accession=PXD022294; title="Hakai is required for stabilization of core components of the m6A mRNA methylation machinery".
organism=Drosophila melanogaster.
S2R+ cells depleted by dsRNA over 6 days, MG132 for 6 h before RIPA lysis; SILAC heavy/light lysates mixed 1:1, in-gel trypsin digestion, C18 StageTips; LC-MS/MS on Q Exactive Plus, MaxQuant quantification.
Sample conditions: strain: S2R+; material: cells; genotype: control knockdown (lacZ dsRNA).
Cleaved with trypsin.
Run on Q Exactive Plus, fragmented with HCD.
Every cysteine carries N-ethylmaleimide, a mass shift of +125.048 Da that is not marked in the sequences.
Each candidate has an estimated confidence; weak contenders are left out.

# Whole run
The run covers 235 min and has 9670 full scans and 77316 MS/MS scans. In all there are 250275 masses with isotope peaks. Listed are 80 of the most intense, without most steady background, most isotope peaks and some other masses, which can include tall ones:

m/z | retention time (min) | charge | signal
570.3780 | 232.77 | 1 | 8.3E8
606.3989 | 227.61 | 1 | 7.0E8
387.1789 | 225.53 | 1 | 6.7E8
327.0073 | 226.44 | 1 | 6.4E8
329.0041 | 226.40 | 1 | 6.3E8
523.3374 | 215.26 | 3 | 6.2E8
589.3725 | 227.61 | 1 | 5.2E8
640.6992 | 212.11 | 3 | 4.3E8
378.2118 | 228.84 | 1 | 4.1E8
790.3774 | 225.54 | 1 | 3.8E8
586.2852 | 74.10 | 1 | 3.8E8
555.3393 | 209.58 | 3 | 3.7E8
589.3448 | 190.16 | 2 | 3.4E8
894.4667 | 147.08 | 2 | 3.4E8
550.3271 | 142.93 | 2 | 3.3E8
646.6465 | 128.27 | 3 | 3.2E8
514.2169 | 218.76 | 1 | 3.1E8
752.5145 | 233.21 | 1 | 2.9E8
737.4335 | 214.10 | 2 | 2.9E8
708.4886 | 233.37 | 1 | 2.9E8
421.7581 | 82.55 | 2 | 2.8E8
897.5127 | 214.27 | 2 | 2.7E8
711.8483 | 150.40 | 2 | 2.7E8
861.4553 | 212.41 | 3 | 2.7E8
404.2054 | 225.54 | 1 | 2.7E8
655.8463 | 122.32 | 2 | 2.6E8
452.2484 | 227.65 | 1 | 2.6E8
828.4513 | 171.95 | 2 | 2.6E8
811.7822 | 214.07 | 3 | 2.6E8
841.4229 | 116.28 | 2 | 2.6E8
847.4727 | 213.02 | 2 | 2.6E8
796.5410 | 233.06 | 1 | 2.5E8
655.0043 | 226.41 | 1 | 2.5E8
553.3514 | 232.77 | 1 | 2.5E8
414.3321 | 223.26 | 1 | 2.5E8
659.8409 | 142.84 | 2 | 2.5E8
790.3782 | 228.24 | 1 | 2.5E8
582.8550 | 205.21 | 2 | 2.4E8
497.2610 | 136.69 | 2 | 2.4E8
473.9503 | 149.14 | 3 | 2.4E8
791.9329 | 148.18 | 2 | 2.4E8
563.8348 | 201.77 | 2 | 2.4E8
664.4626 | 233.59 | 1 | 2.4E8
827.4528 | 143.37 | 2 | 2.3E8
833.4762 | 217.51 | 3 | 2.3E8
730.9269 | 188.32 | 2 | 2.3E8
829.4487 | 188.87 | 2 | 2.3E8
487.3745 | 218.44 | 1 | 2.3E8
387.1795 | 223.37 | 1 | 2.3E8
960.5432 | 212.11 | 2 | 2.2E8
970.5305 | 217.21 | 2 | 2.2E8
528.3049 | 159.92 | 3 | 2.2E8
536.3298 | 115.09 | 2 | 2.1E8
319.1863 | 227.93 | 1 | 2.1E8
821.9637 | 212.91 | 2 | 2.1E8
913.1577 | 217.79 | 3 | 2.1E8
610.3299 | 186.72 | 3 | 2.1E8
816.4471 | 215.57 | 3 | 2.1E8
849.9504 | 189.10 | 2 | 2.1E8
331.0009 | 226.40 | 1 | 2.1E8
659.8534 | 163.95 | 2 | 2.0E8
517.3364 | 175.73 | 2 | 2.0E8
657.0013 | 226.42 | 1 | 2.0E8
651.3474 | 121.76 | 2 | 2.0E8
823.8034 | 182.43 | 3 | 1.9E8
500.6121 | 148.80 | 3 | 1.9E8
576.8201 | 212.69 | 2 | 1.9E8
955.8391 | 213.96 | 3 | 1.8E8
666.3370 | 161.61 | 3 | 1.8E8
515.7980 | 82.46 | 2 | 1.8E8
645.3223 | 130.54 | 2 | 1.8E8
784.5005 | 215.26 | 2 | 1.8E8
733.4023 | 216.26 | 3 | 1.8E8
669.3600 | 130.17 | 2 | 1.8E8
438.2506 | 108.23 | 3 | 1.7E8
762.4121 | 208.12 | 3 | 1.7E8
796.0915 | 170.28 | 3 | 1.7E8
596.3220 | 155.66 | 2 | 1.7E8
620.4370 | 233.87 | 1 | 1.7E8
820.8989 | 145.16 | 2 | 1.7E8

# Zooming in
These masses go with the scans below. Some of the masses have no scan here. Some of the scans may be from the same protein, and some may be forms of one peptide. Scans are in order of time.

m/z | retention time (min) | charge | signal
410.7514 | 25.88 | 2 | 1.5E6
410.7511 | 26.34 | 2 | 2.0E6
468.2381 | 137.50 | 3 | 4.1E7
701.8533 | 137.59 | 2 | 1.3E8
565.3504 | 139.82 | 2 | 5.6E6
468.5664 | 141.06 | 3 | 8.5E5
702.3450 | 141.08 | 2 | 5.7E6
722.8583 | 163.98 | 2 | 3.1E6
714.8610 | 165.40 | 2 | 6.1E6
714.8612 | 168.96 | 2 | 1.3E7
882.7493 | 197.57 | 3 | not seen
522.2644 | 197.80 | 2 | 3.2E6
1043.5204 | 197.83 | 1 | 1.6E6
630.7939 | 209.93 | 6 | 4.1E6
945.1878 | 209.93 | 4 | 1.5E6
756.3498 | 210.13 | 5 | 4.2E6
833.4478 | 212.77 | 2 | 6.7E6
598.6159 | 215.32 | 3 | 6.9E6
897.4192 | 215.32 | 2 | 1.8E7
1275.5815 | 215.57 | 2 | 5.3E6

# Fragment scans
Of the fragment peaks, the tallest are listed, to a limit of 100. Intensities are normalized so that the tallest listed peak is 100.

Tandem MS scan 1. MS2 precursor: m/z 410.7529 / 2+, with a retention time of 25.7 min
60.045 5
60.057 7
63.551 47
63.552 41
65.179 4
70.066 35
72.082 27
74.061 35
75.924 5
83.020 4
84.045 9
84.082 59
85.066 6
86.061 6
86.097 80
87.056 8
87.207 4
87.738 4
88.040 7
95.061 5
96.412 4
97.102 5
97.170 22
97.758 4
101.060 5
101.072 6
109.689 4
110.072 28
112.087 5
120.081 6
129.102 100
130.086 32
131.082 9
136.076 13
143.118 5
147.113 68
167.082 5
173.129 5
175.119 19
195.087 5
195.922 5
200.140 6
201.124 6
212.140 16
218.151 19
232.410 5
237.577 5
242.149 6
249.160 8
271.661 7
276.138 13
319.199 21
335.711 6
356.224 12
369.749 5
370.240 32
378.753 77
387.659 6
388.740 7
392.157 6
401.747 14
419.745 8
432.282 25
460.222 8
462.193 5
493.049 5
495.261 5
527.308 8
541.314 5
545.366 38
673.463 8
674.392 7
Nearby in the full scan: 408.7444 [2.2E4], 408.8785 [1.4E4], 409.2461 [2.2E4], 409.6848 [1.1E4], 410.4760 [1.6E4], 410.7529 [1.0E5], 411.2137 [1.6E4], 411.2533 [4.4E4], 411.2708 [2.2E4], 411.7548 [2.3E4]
Top candidate: M(+15.99)KLLTAK
How sure: confident
Peak labels: 74.06 [imm. T]; 84.08 [imm. K-NH3]; 86.10 [imm. L/I]; 129.10 [y1-H2O]; 130.09 [y1-NH3]; 147.11 [y1]; 200.14 [y2-H2O]; 201.12 [y2-NH3]; 212.14 [b2-CH4SO]; 218.15 [y2]; 276.14 [b2]; 319.20 [y3]; 378.75 [p-CH4SO++]; 401.75 [p-H2O++]; 432.28 [y4]; 545.37 [y5]; 673.46 [y6]; 674.39 [b6]

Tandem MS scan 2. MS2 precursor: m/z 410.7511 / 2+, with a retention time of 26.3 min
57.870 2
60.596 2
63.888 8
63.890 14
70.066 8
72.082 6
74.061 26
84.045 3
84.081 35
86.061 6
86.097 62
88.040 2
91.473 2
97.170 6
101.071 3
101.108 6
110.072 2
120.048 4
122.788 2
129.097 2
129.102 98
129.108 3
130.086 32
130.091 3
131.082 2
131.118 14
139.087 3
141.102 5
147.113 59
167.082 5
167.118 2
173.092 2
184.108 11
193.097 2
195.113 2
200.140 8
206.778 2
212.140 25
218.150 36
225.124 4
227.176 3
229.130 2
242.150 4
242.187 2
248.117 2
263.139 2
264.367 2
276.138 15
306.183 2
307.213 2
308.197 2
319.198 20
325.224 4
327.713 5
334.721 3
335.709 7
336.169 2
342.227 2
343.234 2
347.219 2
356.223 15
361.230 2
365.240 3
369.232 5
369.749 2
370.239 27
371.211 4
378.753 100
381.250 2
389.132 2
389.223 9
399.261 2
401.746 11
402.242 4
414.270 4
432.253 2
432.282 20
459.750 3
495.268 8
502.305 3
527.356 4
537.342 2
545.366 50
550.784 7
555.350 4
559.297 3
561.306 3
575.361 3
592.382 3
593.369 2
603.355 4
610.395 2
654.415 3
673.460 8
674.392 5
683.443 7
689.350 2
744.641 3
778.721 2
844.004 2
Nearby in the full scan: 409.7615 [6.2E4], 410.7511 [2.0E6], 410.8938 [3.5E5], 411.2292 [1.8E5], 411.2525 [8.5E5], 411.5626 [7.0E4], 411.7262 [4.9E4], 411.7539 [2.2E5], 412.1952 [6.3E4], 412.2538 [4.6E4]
The same precursor as scan 1. Shared peaks include that scan's b2, b6, y1, y2, y3, y4, y5 and y6.
Top candidate: M(+15.99)KLLTAK
How sure: confident
Peak labels: 74.06 [imm. T]; 84.08 [imm. K-NH3]; 86.10 [imm. L/I]; 101.11 [imm. K]; 120.05 [a1]; 129.10 [y1-H2O]; 130.09 [y1-NH3]; 147.11 [y1]; 200.14 [y2-H2O]; 212.14 [b2-CH4SO]; 218.15 [y2]; 276.14 [b2]; 319.20 [y3]; 325.22 [b3-CH4SO]; 361.23 [a3]; 371.21 [b3-H2O]; 378.75 [p-CH4SO++]; 389.22 [b3]; 399.26 [int. LLTA]; 401.75 [p-H2O++]; 402.24 [p-NH3++]; 414.27 [y4-H2O]; 432.28 [y4]; 502.31 [b4]; 527.36 [y5-H2O]; 545.37 [y5]; 575.36 [a5]; 603.36 [b5]; 610.40 [b6-CH4SO]; 673.46 [y6]; 674.39 [b6]

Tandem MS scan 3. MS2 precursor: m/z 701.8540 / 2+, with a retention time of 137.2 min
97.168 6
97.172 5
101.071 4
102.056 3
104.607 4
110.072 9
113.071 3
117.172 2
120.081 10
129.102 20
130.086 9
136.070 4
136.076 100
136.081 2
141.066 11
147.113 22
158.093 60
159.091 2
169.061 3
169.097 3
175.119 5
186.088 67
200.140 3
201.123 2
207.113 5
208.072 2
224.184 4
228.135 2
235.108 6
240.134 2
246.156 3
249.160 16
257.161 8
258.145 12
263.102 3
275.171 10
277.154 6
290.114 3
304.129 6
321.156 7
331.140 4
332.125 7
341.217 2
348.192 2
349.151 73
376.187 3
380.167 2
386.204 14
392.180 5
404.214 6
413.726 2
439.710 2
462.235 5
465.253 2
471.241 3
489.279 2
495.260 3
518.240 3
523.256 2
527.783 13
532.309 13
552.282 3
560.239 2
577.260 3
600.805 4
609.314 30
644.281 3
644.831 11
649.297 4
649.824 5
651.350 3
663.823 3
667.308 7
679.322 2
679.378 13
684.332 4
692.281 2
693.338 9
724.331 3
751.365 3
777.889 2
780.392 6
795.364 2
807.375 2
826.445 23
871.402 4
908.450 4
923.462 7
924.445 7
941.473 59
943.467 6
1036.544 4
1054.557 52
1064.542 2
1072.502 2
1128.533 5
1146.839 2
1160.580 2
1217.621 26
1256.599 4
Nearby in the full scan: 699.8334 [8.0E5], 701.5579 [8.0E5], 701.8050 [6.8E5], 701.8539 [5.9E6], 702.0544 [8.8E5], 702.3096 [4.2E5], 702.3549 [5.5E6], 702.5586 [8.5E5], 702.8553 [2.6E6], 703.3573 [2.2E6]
Top candidate: NAYLDFFKEQK
How sure: confident
Peak labels: 101.07 [imm. Q]; 102.06 [imm. E]; 120.08 [imm. F]; 129.10 [y1-H2O]; 130.09 [y1-NH3]; 136.08 [imm. Y]; 147.11 [y1]; 158.09 [a2]; 169.06 [b2-NH3]; 186.09 [b2]; 207.11 [int. AY-CO]; 235.11 [int. AY]; 249.16 [int. YL-CO]; 257.16 [y2-H2O]; 258.15 [y2-NH3]; 263.10 [int. DF]; 275.17 [y2]; 277.15 [int. YL]; 321.16 [a3]; 331.14 [b3-H2O]; 332.13 [b3-NH3]; 348.19 [int. AYL]; 349.15 [b3]; 376.19 [int. LDF]; 386.20 [y3-H2O]; 392.18 [int. YLD]; 404.21 [y3]; 413.73 [y6++]; 462.24 [b4]; 471.24 [y7++]; 523.26 [int. LDFF]; 527.78 [y8++]; 532.31 [y4]; 552.28 [int. FFKE]; 560.24 [b5-NH3]; 577.26 [b5]; 600.81 [y9-NH3++]; 609.31 [y9++]; 644.83 [y10++]; 679.38 [y5]; 693.34 [p-NH3++]; 724.33 [b6]; 826.45 [y6]; 871.40 [b7]; 923.46 [y7-H2O]; 924.45 [y7-NH3]; 941.47 [y7]; 1036.54 [y8-H2O]; 1054.56 [y8]; 1128.53 [b9]; 1217.62 [y9]; 1256.60 [b10]

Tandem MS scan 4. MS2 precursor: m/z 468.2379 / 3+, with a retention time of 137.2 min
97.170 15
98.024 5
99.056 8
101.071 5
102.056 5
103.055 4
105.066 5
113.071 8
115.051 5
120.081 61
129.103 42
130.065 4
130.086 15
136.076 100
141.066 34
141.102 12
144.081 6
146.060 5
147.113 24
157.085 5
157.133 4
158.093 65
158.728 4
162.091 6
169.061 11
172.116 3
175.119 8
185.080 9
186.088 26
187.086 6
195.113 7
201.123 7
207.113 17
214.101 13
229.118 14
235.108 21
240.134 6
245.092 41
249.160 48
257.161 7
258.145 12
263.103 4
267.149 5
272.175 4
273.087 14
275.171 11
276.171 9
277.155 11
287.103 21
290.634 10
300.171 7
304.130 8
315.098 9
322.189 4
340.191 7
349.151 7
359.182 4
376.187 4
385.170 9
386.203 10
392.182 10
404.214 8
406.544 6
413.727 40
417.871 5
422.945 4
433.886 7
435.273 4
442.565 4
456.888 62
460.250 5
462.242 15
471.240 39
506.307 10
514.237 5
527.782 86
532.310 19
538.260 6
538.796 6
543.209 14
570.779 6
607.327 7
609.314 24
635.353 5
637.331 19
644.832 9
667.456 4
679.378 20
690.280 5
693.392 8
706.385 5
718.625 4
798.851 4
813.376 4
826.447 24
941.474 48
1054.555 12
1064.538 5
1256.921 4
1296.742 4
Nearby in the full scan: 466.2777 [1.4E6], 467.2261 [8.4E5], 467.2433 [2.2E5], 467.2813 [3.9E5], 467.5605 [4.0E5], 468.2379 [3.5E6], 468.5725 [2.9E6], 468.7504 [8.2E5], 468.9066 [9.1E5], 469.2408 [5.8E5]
The same neutral mass as scan 3, in a different charge state and at about the same time. The peaks in common include scan 3's y6, y6++, y7, y7++, y8, y8++, y9++ and y10++.
Top candidate: NAYLDFFKEQK
How sure: confident
Peak labels: 101.07 [imm. Q]; 102.06 [imm. E]; 120.08 [imm. F]; 129.10 [y1-H2O]; 130.09 [y1-NH3]; 136.08 [imm. Y]; 147.11 [y1]; 158.09 [a2]; 169.06 [b2-NH3]; 186.09 [b2]; 201.12 [int. LD-CO]; 207.11 [int. AY-CO]; 229.12 [int. LD]; 235.11 [int. AY]; 249.16 [int. YL-CO]; 257.16 [y2-H2O]; 258.15 [y2-NH3]; 263.10 [int. DF]; 275.17 [y2]; 276.17 [int. FK]; 277.16 [int. YL]; 340.19 [y5++]; 349.15 [b3]; 376.19 [int. LDF]; 386.20 [y3-H2O]; 392.18 [int. YLD]; 404.21 [y3]; 406.54 [y9+++]; 413.73 [y6++]; 471.24 [y7++]; 527.78 [y8++]; 532.31 [y4]; 609.31 [y9++]; 644.83 [y10++]; 679.38 [y5]; 826.45 [y6]; 941.47 [y7]; 1054.56 [y8]

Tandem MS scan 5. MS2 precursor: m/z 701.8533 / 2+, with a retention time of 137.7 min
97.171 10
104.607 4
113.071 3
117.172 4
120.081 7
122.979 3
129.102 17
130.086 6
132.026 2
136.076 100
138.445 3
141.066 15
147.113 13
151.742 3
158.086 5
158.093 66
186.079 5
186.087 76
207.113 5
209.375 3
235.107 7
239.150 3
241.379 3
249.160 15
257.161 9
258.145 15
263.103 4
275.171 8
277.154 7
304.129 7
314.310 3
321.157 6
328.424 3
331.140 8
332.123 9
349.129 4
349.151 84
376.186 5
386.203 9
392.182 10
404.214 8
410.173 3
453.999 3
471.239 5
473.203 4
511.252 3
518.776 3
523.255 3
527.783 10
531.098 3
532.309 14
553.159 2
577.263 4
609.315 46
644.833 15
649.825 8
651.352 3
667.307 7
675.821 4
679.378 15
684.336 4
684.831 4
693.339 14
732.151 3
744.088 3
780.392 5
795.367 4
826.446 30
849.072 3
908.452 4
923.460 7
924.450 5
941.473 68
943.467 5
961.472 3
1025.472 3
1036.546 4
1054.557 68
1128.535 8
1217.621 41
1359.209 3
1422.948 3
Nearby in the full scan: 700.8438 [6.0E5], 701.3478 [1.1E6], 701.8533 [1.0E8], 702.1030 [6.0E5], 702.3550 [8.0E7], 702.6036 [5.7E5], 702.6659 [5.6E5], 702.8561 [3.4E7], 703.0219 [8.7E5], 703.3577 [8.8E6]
The same neutral mass as scan 4, in a different charge state and at about the same time. The peaks in common include that scan's y5, y6, y7, y7++, y8, y8++, y9++ and y10++.
Top candidate: NAYLDFFKEQK
How sure: confident
Peak labels: 120.08 [imm. F]; 129.10 [y1-H2O]; 130.09 [y1-NH3]; 136.08 [imm. Y]; 147.11 [y1]; 158.09 [a2]; 186.09 [b2]; 207.11 [int. AY-CO]; 235.11 [int. AY]; 249.16 [int. YL-CO]; 257.16 [y2-H2O]; 258.15 [y2-NH3]; 263.10 [int. DF]; 275.17 [y2]; 277.15 [int. YL]; 321.16 [a3]; 331.14 [b3-H2O]; 332.12 [b3-NH3]; 349.15 [b3]; 376.19 [int. LDF]; 386.20 [y3-H2O]; 392.18 [int. YLD]; 404.21 [y3]; 410.17 [int. DFF]; 471.24 [y7++]; 518.78 [y8-H2O++]; 523.26 [int. LDFF]; 527.78 [y8++]; 532.31 [y4]; 577.26 [b5]; 609.32 [y9++]; 644.83 [y10++]; 679.38 [y5]; 693.34 [p-NH3++]; 826.45 [y6]; 923.46 [y7-H2O]; 924.45 [y7-NH3]; 941.47 [y7]; 1036.55 [y8-H2O]; 1054.56 [y8]; 1128.54 [b9]; 1217.62 [y9]

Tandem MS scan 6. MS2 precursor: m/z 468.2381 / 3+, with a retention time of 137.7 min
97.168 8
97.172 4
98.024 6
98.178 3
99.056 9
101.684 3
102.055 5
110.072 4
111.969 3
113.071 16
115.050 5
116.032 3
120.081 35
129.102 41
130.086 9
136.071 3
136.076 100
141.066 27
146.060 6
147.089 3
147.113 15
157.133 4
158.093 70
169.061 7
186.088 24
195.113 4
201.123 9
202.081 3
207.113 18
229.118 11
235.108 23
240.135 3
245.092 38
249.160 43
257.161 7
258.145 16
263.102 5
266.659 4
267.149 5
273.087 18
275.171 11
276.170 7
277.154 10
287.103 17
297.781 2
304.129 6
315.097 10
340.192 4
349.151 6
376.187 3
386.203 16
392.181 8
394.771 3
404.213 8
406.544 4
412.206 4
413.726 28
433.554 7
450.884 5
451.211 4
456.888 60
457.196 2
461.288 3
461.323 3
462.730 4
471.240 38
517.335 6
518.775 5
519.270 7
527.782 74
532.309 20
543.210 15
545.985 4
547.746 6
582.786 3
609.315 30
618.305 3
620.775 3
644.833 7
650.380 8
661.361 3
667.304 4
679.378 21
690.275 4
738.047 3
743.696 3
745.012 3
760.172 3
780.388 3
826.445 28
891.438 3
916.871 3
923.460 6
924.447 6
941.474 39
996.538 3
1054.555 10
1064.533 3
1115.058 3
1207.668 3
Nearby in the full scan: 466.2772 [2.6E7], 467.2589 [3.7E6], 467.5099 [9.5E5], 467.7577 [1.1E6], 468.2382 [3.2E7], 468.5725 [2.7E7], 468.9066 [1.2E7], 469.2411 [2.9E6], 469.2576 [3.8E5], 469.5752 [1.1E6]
Same neutral mass as scan 5, in a different charge state and at about the same time. Shared peaks include scan 5's y5, y6, y7, y7++, y8, y8++, y9++ and y10++.
Top candidate: NAYLDFFKEQK
How sure: confident
Peak labels: 102.06 [imm. E]; 120.08 [imm. F]; 129.10 [y1-H2O]; 130.09 [y1-NH3]; 136.08 [imm. Y]; 147.11 [y1]; 158.09 [a2]; 169.06 [b2-NH3]; 186.09 [b2]; 201.12 [int. LD-CO]; 207.11 [int. AY-CO]; 229.12 [int. LD]; 235.11 [int. AY]; 249.16 [int. YL-CO]; 257.16 [y2-H2O]; 258.15 [y2-NH3]; 263.10 [int. DF]; 266.66 [y4++]; 275.17 [y2]; 276.17 [int. FK]; 277.15 [int. YL]; 340.19 [y5++]; 349.15 [b3]; 376.19 [int. LDF]; 386.20 [y3-H2O]; 392.18 [int. YLD]; 404.21 [y3]; 406.54 [y9+++]; 413.73 [y6++]; 462.73 [y7-NH3++]; 471.24 [y7++]; 518.78 [y8-H2O++]; 519.27 [y8-NH3++]; 527.78 [y8++]; 532.31 [y4]; 609.32 [y9++]; 644.83 [y10++]; 661.36 [y5-H2O]; 679.38 [y5]; 826.45 [y6]; 923.46 [y7-H2O]; 924.45 [y7-NH3]; 941.47 [y7]; 1054.56 [y8]

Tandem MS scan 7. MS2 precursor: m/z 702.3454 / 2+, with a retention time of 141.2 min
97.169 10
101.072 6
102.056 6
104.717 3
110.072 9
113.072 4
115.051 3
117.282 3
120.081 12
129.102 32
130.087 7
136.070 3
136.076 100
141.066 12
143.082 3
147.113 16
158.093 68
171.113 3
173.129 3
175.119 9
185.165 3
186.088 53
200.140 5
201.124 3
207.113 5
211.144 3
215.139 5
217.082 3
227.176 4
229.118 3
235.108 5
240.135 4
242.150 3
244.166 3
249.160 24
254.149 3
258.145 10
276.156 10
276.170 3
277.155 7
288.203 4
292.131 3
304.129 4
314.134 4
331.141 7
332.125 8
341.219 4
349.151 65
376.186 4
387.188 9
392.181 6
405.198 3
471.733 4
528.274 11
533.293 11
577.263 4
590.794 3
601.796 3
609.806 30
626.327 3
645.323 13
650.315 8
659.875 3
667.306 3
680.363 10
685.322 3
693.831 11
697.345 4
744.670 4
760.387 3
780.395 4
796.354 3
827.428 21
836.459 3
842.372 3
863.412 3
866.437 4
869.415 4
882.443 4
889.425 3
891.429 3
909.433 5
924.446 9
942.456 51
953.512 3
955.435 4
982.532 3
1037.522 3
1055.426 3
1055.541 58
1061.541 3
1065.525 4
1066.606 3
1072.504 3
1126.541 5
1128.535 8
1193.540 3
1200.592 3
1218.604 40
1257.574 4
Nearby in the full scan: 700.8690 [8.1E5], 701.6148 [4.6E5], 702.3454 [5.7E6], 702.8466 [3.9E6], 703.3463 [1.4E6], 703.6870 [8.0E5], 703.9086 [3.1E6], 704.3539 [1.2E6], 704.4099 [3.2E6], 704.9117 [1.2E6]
Compared with scan 3, this peptide measures about 0.98 Da heavier. The peaks in common include scan 3's b2, b3, b5, b9 and y1. Moved by the same mass: that scan's b10 to 1257.57, y2 to 276.16, y3 to 405.20, y4 to 533.29, y5 to 680.36.
Top candidate: NAYLDFFKEQ(+0.98)K
How sure: confident
Peak labels: 102.06 [imm. E]; 120.08 [imm. F]; 129.10 [y1-H2O]; 130.09 [y1-NH3]; 136.08 [imm. Y]; 147.11 [y1]; 158.09 [a2]; 186.09 [b2]; 201.12 [int. LD-CO]; 207.11 [int. AY-CO]; 229.12 [int. LD]; 235.11 [int. AY]; 249.16 [int. YL-CO]; 258.15 [y2-H2O]; 276.16 [y2]; 276.17 [int. FK]; 277.16 [int. YL]; 331.14 [b3-H2O]; 332.13 [b3-NH3]; 349.15 [b3]; 376.19 [int. LDF]; 387.19 [y3-H2O]; 392.18 [int. YLD]; 405.20 [y3]; 471.73 [y7++]; 528.27 [y8++]; 533.29 [y4]; 577.26 [b5]; 609.81 [y9++]; 645.32 [y10++]; 680.36 [y5]; 693.83 [p-NH3++]; 827.43 [y6]; 924.45 [y7-H2O]; 942.46 [y7]; 1037.52 [y8-H2O]; 1055.54 [y8]; 1128.54 [b9]; 1200.59 [y9-H2O]; 1218.60 [y9]; 1257.57 [b10]

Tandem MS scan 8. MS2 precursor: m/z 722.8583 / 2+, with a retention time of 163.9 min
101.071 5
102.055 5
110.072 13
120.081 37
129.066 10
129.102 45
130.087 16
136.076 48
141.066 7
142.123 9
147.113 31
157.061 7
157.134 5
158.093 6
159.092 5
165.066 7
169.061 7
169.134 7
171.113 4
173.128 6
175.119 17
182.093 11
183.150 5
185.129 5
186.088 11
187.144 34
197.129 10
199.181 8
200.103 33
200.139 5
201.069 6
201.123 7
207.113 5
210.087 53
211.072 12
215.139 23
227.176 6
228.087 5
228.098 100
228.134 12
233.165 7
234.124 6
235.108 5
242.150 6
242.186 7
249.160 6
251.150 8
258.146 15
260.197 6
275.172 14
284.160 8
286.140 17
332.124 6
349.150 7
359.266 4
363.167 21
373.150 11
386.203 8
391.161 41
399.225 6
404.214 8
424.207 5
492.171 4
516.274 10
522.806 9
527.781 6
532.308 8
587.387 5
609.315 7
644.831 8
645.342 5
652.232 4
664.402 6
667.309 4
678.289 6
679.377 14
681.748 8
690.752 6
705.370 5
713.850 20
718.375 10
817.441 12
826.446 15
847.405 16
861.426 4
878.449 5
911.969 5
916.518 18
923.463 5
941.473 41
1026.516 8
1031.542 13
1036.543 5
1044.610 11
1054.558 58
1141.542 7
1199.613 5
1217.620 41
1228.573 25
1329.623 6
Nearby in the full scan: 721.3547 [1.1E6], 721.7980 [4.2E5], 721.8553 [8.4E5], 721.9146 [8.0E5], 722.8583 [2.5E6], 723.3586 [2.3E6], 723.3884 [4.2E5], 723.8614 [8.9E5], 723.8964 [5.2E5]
Relative to scan 3, this peptide measures about 42.01 Da heavier. Shared peaks include that scan's y5, y6, y7, y8, y8++, y9, y9++ and y10++. Shifted by that mass: that scan's b2 to 228.10, b3 to 391.16.
Top candidate: (+42.01)-NAYLDFFKEQK
How sure: fairly confident
Peak labels: 101.07 [imm. Q]; 102.06 [imm. E]; 120.08 [imm. F]; 129.07 [a1]; 129.10 [y1-H2O]; 130.09 [y1-NH3]; 136.08 [imm. Y]; 147.11 [y1]; 157.06 [b1]; 200.10 [a2]; 207.11 [int. AY-CO]; 210.09 [b2-H2O]; 211.07 [b2-NH3]; 228.10 [b2]; 235.11 [int. AY]; 258.15 [y2-NH3]; 275.17 [y2]; 363.17 [a3]; 373.15 [b3-H2O]; 386.20 [y3-H2O]; 391.16 [b3]; 404.21 [y3]; 527.78 [y8++]; 532.31 [y4]; 609.32 [y9++]; 644.83 [y10++]; 679.38 [y5]; 713.85 [p-H2O++]; 826.45 [y6]; 923.46 [y7-H2O]; 941.47 [y7]; 1036.54 [y8-H2O]; 1054.56 [y8]; 1199.61 [y9-H2O]; 1217.62 [y9]

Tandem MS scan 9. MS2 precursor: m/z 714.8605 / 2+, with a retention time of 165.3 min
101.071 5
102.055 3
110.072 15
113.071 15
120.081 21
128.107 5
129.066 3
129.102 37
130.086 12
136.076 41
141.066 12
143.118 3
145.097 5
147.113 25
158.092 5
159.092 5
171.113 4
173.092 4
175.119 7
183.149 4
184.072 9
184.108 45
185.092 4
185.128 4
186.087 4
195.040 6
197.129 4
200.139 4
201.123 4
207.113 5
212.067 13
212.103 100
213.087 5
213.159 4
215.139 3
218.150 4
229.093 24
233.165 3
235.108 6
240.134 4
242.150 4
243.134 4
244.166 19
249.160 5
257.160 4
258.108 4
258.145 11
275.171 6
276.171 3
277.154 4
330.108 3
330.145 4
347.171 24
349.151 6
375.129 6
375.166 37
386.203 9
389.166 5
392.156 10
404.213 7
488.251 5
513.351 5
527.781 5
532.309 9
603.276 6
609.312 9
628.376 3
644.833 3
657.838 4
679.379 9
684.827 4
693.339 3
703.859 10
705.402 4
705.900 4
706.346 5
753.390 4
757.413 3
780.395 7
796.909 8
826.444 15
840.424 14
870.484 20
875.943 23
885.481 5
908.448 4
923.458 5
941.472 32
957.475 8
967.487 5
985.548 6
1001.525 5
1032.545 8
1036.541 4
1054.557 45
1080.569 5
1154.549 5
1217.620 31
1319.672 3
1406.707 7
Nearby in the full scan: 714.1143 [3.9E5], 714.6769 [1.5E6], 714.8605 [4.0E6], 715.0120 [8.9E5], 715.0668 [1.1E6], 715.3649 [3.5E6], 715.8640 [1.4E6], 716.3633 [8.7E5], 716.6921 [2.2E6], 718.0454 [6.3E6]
Compared with scan 3, the neutral mass is about 26.01 Da heavier. The peaks in common include that scan's y5, y6, y7, y8, y8++, y9, y9++ and y10++. Shifted by that mass: scan 3's b2 to 212.10, b3 to 375.17, b4 to 488.25, b5 to 603.28, b9 to 1154.55.
Top candidate: (+26.02)-NAYLDFFKEQK
How sure: fairly confident
Peak labels: 101.07 [imm. Q]; 102.06 [imm. E]; 113.07 [a1]; 120.08 [imm. F]; 129.10 [y1-H2O]; 130.09 [y1-NH3]; 136.08 [imm. Y]; 141.07 [b1]; 147.11 [y1]; 184.11 [a2]; 207.11 [int. AY-CO]; 212.10 [b2]; 235.11 [int. AY]; 249.16 [int. YL-CO]; 257.16 [y2-H2O]; 258.11 [int. EQ]; 258.15 [y2-NH3]; 275.17 [y2]; 276.17 [int. FK]; 277.15 [int. YL]; 347.17 [a3]; 375.17 [b3]; 386.20 [y3-H2O]; 404.21 [y3]; 488.25 [b4]; 527.78 [y8++]; 532.31 [y4]; 603.28 [b5]; 609.31 [y9++]; 644.83 [y10++]; 679.38 [y5]; 706.35 [p-NH3++]; 826.44 [y6]; 923.46 [y7-H2O]; 941.47 [y7]; 1036.54 [y8-H2O]; 1054.56 [y8]; 1154.55 [b9]; 1217.62 [y9]

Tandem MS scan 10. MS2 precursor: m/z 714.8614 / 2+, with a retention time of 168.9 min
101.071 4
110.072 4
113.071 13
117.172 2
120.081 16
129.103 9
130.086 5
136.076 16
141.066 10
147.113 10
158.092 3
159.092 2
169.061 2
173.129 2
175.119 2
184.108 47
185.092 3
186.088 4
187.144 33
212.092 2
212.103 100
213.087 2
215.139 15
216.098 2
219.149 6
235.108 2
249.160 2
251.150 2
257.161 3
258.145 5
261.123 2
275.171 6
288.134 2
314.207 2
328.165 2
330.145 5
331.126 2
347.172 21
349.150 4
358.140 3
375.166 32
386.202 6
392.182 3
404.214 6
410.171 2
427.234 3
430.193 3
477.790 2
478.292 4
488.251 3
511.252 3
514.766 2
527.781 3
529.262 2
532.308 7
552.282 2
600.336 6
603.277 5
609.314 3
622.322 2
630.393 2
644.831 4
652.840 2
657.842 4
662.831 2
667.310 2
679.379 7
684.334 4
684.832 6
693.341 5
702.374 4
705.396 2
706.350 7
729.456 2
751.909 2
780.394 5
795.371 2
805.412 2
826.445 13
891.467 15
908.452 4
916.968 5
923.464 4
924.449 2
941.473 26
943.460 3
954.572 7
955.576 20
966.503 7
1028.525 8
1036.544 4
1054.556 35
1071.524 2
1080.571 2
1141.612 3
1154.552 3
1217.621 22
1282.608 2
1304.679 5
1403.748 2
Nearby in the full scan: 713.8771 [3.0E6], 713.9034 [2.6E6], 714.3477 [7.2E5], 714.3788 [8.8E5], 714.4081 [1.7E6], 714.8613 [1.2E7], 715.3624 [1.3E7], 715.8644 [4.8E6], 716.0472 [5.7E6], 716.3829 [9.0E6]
The same precursor as scan 9, but 4 min later. The peaks in common include scan 9's y5, y6, y7, y8, y8++, y9, y9++ and y10++.
Top candidate: (+26.02)-NAYLDFFKEQK
How sure: fairly confident
Peak labels: 101.07 [imm. Q]; 113.07 [a1]; 120.08 [imm. F]; 129.10 [y1-H2O]; 130.09 [y1-NH3]; 136.08 [imm. Y]; 141.07 [b1]; 147.11 [y1]; 184.11 [a2]; 212.10 [b2]; 235.11 [int. AY]; 257.16 [y2-H2O]; 258.15 [y2-NH3]; 275.17 [y2]; 347.17 [a3]; 358.14 [b3-NH3]; 375.17 [b3]; 386.20 [y3-H2O]; 392.18 [int. YLD]; 404.21 [y3]; 410.17 [int. DFF]; 488.25 [b4]; 527.78 [y8++]; 532.31 [y4]; 552.28 [int. FFKE]; 603.28 [b5]; 609.31 [y9++]; 644.83 [y10++]; 679.38 [y5]; 706.35 [p-NH3++]; 826.45 [y6]; 923.46 [y7-H2O]; 924.45 [y7-NH3]; 941.47 [y7]; 1036.54 [y8-H2O]; 1054.56 [y8]; 1154.55 [b9]; 1217.62 [y9]; 1282.61 [b10]

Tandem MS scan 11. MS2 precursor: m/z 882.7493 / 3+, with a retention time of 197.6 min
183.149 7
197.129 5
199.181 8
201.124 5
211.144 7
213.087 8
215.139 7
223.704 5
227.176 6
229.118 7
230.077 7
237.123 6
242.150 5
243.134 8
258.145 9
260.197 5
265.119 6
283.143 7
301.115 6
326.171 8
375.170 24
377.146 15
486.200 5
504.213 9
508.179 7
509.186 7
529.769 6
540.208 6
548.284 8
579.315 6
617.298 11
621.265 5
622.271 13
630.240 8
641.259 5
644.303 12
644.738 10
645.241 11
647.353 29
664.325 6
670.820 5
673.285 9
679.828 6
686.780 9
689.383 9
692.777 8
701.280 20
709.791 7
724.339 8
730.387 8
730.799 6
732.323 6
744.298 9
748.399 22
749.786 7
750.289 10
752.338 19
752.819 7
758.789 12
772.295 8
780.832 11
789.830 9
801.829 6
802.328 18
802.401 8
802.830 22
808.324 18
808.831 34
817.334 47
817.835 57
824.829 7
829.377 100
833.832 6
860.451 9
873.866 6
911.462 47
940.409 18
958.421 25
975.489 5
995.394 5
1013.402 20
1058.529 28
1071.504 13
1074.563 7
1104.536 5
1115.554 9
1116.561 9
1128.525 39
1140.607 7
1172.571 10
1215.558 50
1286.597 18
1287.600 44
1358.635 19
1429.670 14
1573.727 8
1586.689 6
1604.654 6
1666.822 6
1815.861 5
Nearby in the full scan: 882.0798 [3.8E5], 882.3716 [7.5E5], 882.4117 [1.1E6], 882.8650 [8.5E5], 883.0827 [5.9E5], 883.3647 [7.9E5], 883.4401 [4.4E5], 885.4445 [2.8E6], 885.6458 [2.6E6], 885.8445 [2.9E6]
Top candidate: DRLYVTYFGGDAASGLEPDLECK via the M+2 peak
How sure: confident
Peak labels: 201.12 [int. VT]; 213.09 [int. PD]; 215.14 [int. LE-CO]; 229.12 [int. DL]; 230.08 [int. GGD]; 237.12 [int. TY-CO]; 243.13 [int. LE]; 258.15 [int. SGL]; 265.12 [int. TY]; 301.12 [int. GGDA]; 326.17 [int. PDL]; 375.17 [y2]; 377.15 [int. FGGD]; 486.20 [y3-H2O]; 504.21 [y3]; 529.77 [b8++]; 548.28 [b4]; 617.30 [y4]; 644.30 [b11++]; 647.35 [b5]; 670.82 [b12-H2O++]; 679.83 [b12++]; 730.39 [b6-H2O]; 732.32 [y5]; 748.40 [b6]; 829.38 [y6]; 911.46 [b7]; 940.41 [y7-H2O]; 958.42 [y7]; 1058.53 [b8]; 1071.50 [y8]; 1115.55 [b9]; 1116.56 [b9 iso1]; 1128.53 [y9]; 1172.57 [b10]; 1215.56 [y10]; 1286.60 [y11]; 1287.60 [b11]; 1358.64 [b12]; 1429.67 [b13]; 1573.73 [b15]; 1586.69 [y15]; 1815.86 [b17]

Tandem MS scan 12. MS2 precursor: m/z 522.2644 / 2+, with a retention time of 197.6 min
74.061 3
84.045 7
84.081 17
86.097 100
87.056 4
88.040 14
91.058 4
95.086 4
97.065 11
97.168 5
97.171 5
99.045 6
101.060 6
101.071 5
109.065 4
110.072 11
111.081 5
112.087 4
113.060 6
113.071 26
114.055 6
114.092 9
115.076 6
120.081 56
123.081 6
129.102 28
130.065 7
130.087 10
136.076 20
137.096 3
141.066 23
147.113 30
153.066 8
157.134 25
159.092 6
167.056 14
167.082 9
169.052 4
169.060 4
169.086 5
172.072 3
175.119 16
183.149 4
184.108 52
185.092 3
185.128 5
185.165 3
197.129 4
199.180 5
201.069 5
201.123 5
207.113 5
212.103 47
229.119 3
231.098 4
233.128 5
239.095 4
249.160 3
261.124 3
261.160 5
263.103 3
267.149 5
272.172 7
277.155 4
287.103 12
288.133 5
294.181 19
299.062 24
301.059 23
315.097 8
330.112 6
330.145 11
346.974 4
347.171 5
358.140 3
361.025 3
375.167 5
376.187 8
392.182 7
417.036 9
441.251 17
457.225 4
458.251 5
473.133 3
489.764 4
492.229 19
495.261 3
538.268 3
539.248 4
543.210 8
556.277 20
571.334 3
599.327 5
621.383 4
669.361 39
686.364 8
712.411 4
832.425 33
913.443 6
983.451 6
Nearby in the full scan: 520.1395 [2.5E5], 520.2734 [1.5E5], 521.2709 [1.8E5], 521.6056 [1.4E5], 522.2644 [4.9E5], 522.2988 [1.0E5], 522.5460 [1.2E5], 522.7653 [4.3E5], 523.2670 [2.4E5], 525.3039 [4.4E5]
Compared with scan 9, this peptide measures about 385.19 Da lighter. The peaks in common include scan 9's b1, b2, b3 and y1. Shifted by that mass: that scan's y5 to 294.18 (y2 here), y6 to 441.25 (y3 here), y7 to 556.28 (y4 here), y8 to 669.36 (y5 here), y9 to 832.43 (y6 here).
Top candidate: (+26.02)-NAYLDFFK
How sure: fairly confident
Peak labels: 84.08 [imm. K-NH3]; 86.10 [imm. L/I]; 87.06 [imm. N]; 88.04 [imm. D]; 113.07 [a1]; 120.08 [imm. F]; 129.10 [y1-H2O]; 130.09 [y1-NH3]; 136.08 [imm. Y]; 141.07 [b1]; 147.11 [y1]; 184.11 [a2]; 201.12 [int. LD-CO]; 212.10 [b2]; 229.12 [int. LD]; 263.10 [int. DF]; 277.16 [y2-NH3]; 294.18 [y2]; 347.17 [a3]; 358.14 [b3-NH3]; 375.17 [b3]; 376.19 [int. LDF]; 392.18 [int. YLD]; 441.25 [y3]; 538.27 [y4-H2O]; 539.25 [y4-NH3]; 556.28 [y4]; 669.36 [y5]; 832.43 [y6]

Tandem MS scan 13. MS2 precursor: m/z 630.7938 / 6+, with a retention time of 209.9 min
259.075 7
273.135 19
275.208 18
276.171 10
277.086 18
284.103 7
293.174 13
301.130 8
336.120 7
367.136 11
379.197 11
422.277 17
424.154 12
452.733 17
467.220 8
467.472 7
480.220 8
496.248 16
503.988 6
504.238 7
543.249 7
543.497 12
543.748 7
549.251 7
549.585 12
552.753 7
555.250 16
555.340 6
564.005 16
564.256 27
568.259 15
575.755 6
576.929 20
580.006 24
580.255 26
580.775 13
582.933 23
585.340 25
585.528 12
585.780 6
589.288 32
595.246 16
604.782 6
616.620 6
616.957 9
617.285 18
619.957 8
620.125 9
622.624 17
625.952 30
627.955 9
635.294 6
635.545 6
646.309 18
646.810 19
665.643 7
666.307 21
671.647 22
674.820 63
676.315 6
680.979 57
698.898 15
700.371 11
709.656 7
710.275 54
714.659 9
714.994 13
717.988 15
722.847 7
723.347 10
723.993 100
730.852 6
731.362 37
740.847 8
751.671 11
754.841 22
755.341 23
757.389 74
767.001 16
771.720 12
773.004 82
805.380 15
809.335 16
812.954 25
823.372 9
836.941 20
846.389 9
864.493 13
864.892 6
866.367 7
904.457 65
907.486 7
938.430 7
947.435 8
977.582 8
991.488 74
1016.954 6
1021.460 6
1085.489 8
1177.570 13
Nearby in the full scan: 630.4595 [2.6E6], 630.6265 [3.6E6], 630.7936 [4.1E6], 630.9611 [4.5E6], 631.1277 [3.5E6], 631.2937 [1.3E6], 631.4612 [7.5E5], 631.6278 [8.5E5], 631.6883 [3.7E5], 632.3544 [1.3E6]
Top candidate: HNDLDDVGKDVYHHTFFEM(+15.99)LGNWSFGDYFKK via the M+2 peak
How sure: confident
Peak labels: 259.08 [int. EM(+15.99)-H2O]; 273.14 [int. YH-CO]; 275.21 [y2]; 276.17 [int. FK]; 277.09 [int. EM(+15.99)]; 293.17 [y4++]; 301.13 [int. YH]; 336.12 [int. GDY]; 367.14 [b3]; 379.20 [y6++]; 422.28 [y3]; 424.15 [int. FEM(+15.99)]; 452.73 [y7++]; 480.22 [b4]; 496.25 [y8++]; 549.25 [b14+++]; 549.59 [b14+++ iso1]; 555.25 [b10++]; 580.78 [y9-NH3++]; 582.93 [b15+++]; 585.34 [y4]; 589.29 [y9++]; 595.25 [b5]; 604.78 [b11++]; 646.31 [y10++]; 646.81 [y10++ iso1]; 666.31 [y11-NH3++]; 674.82 [y11++]; 680.98 [b17+++]; 700.37 [y5]; 710.28 [b6]; 722.85 [y12-NH3++]; 723.35 [y12-NH3++ iso1]; 723.99 [b18+++]; 731.36 [y12++]; 754.84 [b13++]; 755.34 [b13++ iso1]; 757.39 [y6]; 773.00 [b19+++]; 809.34 [b7]; 823.37 [b14++]; 864.89 [b15-H2O++]; 866.37 [b8]; 904.46 [y7]; 938.43 [b16-H2O++]; 947.44 [b16++]; 991.49 [y8]; 1085.49 [b18++]; 1177.57 [y9]

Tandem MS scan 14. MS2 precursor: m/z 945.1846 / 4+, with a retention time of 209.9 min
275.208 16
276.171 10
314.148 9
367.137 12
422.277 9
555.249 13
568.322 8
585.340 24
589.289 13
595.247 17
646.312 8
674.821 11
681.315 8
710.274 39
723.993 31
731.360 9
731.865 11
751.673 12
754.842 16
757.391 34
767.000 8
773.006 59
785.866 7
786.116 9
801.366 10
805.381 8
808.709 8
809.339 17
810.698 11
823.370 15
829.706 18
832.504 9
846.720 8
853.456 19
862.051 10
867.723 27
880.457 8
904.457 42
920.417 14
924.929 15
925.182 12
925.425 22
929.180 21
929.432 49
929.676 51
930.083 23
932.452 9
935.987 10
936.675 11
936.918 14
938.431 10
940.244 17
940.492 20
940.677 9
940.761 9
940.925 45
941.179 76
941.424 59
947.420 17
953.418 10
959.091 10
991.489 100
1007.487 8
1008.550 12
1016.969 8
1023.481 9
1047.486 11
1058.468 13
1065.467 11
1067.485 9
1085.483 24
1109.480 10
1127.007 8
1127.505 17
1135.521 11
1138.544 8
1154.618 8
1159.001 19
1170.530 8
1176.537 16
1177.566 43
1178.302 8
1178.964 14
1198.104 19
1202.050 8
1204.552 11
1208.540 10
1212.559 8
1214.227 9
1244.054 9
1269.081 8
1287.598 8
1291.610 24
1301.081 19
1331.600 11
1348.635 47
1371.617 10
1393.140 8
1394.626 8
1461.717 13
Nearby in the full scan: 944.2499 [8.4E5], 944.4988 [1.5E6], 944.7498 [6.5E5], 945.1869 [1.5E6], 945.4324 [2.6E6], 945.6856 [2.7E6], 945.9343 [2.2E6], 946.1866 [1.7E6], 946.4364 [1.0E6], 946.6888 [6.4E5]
Top candidate: HNDLDDVGKDVYHHTFFEM(+15.99)LGNWSFGDYFKK
How sure: confident
Peak labels: 275.21 [y2]; 276.17 [int. FK]; 367.14 [b3]; 422.28 [y3]; 555.25 [b10++]; 585.34 [y4]; 589.29 [y9++]; 595.25 [b5]; 646.31 [y10++]; 674.82 [y11++]; 710.27 [b6]; 723.99 [b18+++]; 731.36 [y12++]; 731.87 [y12++ iso1]; 754.84 [b13++]; 757.39 [y6]; 773.01 [b19+++]; 809.34 [b7]; 810.70 [b20+++]; 823.37 [b14++]; 829.71 [b21+++]; 867.72 [b22+++]; 904.46 [y7]; 929.18 [p-CH4SO++++]; 929.43 [p-CH4SO++++ iso1]; 929.68 [p-CH4SO++++ iso2]; 938.43 [b16-H2O++]; 940.68 [p-H2O++++]; 940.93 [p-NH3++++]; 941.18 [p-NH3++++ iso1]; 941.42 [p-NH3++++ iso2]; 947.42 [b16++]; 991.49 [y8]; 1023.48 [y25+++]; 1085.48 [b18++]; 1109.48 [b10]; 1127.01 [y18-NH3++]; 1127.51 [y18-NH3++ iso1]; 1135.52 [y18++]; 1159.00 [b19++]; 1177.57 [y9]; 1214.23 [y30+++]; 1244.05 [b21++]; 1291.61 [y10]; 1301.08 [b22++]; 1331.60 [y11-NH3]; 1348.64 [y11]; 1371.62 [b12]; 1461.72 [y12]

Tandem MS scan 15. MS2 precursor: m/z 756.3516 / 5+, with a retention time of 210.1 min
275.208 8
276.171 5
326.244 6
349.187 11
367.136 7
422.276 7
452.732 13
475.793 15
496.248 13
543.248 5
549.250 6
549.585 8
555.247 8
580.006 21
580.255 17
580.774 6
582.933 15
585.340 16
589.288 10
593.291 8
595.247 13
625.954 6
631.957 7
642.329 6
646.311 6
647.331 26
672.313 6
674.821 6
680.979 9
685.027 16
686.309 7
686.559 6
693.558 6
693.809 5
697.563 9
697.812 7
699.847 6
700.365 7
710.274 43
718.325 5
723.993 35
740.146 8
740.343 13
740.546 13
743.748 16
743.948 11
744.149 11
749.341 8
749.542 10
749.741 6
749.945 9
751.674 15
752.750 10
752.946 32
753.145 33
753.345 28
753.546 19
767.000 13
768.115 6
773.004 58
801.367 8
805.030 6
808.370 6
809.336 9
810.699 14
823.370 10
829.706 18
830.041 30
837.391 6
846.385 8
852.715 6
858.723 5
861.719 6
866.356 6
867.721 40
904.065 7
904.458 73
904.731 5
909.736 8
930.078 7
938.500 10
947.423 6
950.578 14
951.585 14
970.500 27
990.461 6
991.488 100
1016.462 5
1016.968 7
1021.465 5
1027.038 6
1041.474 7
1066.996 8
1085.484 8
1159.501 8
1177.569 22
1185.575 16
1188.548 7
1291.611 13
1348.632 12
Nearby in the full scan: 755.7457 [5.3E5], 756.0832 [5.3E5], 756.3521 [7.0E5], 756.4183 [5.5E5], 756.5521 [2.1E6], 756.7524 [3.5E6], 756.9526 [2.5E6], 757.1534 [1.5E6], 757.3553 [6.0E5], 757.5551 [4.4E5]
Same neutral mass as scan 14, at another charge and at about the same time. The peaks in common include scan 14's y7, y8, y9, y9++, y10, y10++, y11 and y11++.
Top candidate: HNDLDDVGKDVYHHTFFEM(+15.99)LGNWSFGDYFKK
How sure: fairly confident
Peak labels: 275.21 [y2]; 276.17 [int. FK]; 367.14 [b3]; 422.28 [y3]; 452.73 [y7++]; 496.25 [y8++]; 549.25 [b14+++]; 549.59 [b14+++ iso1]; 555.25 [b10++]; 580.77 [y9-NH3++]; 582.93 [b15+++]; 585.34 [y4]; 589.29 [y9++]; 595.25 [b5]; 631.96 [b16+++]; 646.31 [y10++]; 674.82 [y11++]; 680.98 [b17+++]; 686.31 [b12++]; 700.37 [y5]; 710.27 [b6]; 723.99 [b18+++]; 752.75 [p-H2O^5]; 752.95 [p-NH3^5]; 753.15 [p-NH3^5 iso1]; 753.35 [p-NH3^5 iso2]; 753.55 [p-NH3^5 iso3]; 773.00 [b19+++]; 809.34 [b7]; 810.70 [b20+++]; 823.37 [b14++]; 829.71 [b21+++]; 830.04 [b21+++ iso1]; 866.36 [b8]; 867.72 [b22+++]; 904.46 [y7]; 947.42 [b16++]; 990.46 [y24+++]; 991.49 [y8]; 1016.46 [y16++]; 1016.97 [y16++ iso1]; 1067.00 [y17++]; 1085.48 [b18++]; 1177.57 [y9]; 1291.61 [y10]; 1348.63 [y11]

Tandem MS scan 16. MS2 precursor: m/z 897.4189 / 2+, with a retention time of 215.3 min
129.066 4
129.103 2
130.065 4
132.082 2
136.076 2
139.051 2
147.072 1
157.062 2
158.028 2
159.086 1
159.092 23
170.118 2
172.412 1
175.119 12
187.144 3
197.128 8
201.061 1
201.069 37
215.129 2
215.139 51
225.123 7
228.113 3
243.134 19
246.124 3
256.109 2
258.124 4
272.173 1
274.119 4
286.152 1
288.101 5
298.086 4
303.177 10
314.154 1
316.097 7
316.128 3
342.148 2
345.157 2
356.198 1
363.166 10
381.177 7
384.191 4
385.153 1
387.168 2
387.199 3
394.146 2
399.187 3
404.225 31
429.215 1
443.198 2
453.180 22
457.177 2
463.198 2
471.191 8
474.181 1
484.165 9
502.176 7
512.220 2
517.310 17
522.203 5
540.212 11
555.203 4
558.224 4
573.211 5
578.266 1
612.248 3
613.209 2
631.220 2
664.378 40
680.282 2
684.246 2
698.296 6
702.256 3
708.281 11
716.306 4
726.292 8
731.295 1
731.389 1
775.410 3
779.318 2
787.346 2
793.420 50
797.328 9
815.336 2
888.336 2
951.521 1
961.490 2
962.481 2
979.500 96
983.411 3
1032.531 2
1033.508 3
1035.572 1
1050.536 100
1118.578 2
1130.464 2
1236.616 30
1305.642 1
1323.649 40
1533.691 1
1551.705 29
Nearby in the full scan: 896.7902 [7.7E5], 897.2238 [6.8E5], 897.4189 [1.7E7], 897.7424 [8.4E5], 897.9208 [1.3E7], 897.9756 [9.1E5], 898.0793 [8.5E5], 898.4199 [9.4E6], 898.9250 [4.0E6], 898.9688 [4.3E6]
Top candidate: EICSWAWEFLTQR
How sure: confident
Peak labels: 159.09 [imm. W]; 175.12 [y1]; 215.14 [a2]; 225.12 [b2-H2O]; 243.13 [b2]; 246.12 [int. SW-CO]; 256.11 [int. SW-H2O]; 258.12 [int. WA]; 274.12 [int. SW]; 286.15 [y2-NH3]; 288.10 [int. CS-CO]; 298.09 [int. CS-H2O]; 303.18 [y2]; 314.15 [int. IC-CO]; 316.10 [int. CS]; 316.13 [int. WE]; 342.15 [int. IC]; 345.16 [int. SWA]; 387.17 [int. AWE]; 387.20 [y3-NH3]; 404.23 [y3]; 443.20 [a3]; 453.18 [b3-H2O]; 463.20 [int. WEF]; 471.19 [b3]; 484.17 [int. CSW-H2O]; 502.18 [int. CSW]; 517.31 [y4]; 540.21 [b4-H2O]; 558.22 [b4]; 573.21 [int. CSWA]; 664.38 [y5]; 726.29 [b5-H2O]; 775.41 [y6-H2O]; 787.35 [a6]; 793.42 [y6]; 797.33 [b6-H2O]; 815.34 [b6]; 961.49 [y7-H2O]; 962.48 [y7-NH3]; 979.50 [y7]; 983.41 [b7-H2O]; 1032.53 [y8-H2O]; 1033.51 [y8-NH3]; 1050.54 [y8]; 1130.46 [b8]; 1236.62 [y9]; 1305.64 [y10-H2O]; 1323.65 [y10]; 1533.69 [y11-H2O]; 1551.71 [y11]

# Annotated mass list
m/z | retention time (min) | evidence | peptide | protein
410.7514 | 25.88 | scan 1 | M(+15.99)KLLTAK | AlaRS
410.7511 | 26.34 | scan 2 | M(+15.99)KLLTAK | AlaRS
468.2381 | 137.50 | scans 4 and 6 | NAYLDFFKEQK | AlaRS
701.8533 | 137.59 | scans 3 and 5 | NAYLDFFKEQK | AlaRS
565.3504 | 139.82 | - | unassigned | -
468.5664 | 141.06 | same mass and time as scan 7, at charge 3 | NAYLDFFKEQ(+0.98)K | AlaRS
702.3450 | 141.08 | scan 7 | NAYLDFFKEQ(+0.98)K | AlaRS
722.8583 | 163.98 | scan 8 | (+42.01)-NAYLDFFKEQK | AlaRS
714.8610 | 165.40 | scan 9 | (+26.02)-NAYLDFFKEQK | AlaRS
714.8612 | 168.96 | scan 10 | (+26.02)-NAYLDFFKEQK | AlaRS
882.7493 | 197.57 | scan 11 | DRLYVTYFGGDAASGLEPDLECK via the M+2 peak | AlaRS
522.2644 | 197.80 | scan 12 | (+26.02)-NAYLDFFK | AlaRS
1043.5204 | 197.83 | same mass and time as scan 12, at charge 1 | (+26.02)-NAYLDFFK | AlaRS
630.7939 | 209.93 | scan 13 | HNDLDDVGKDVYHHTFFEM(+15.99)LGNWSFGDYFKK via the M+2 peak | AlaRS
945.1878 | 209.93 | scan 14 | HNDLDDVGKDVYHHTFFEM(+15.99)LGNWSFGDYFKK | AlaRS
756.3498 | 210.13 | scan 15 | HNDLDDVGKDVYHHTFFEM(+15.99)LGNWSFGDYFKK | AlaRS
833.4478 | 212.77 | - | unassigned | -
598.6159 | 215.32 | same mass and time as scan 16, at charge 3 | EICSWAWEFLTQR | AlaRS
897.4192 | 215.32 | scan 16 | EICSWAWEFLTQR | AlaRS
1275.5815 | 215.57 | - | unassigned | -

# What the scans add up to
- Scans 1, 2, 3, 4, 5, 6, 7, 8, 9, 10, 11, 12, 13, 14, 15 and 16: 6 peptides of Alanine--tRNA ligase, cytoplasmic (AlaRS, Q9VLM8). These scans cover residues 1-7, 11-21, 81-124 and 130-152 of its 966 residues.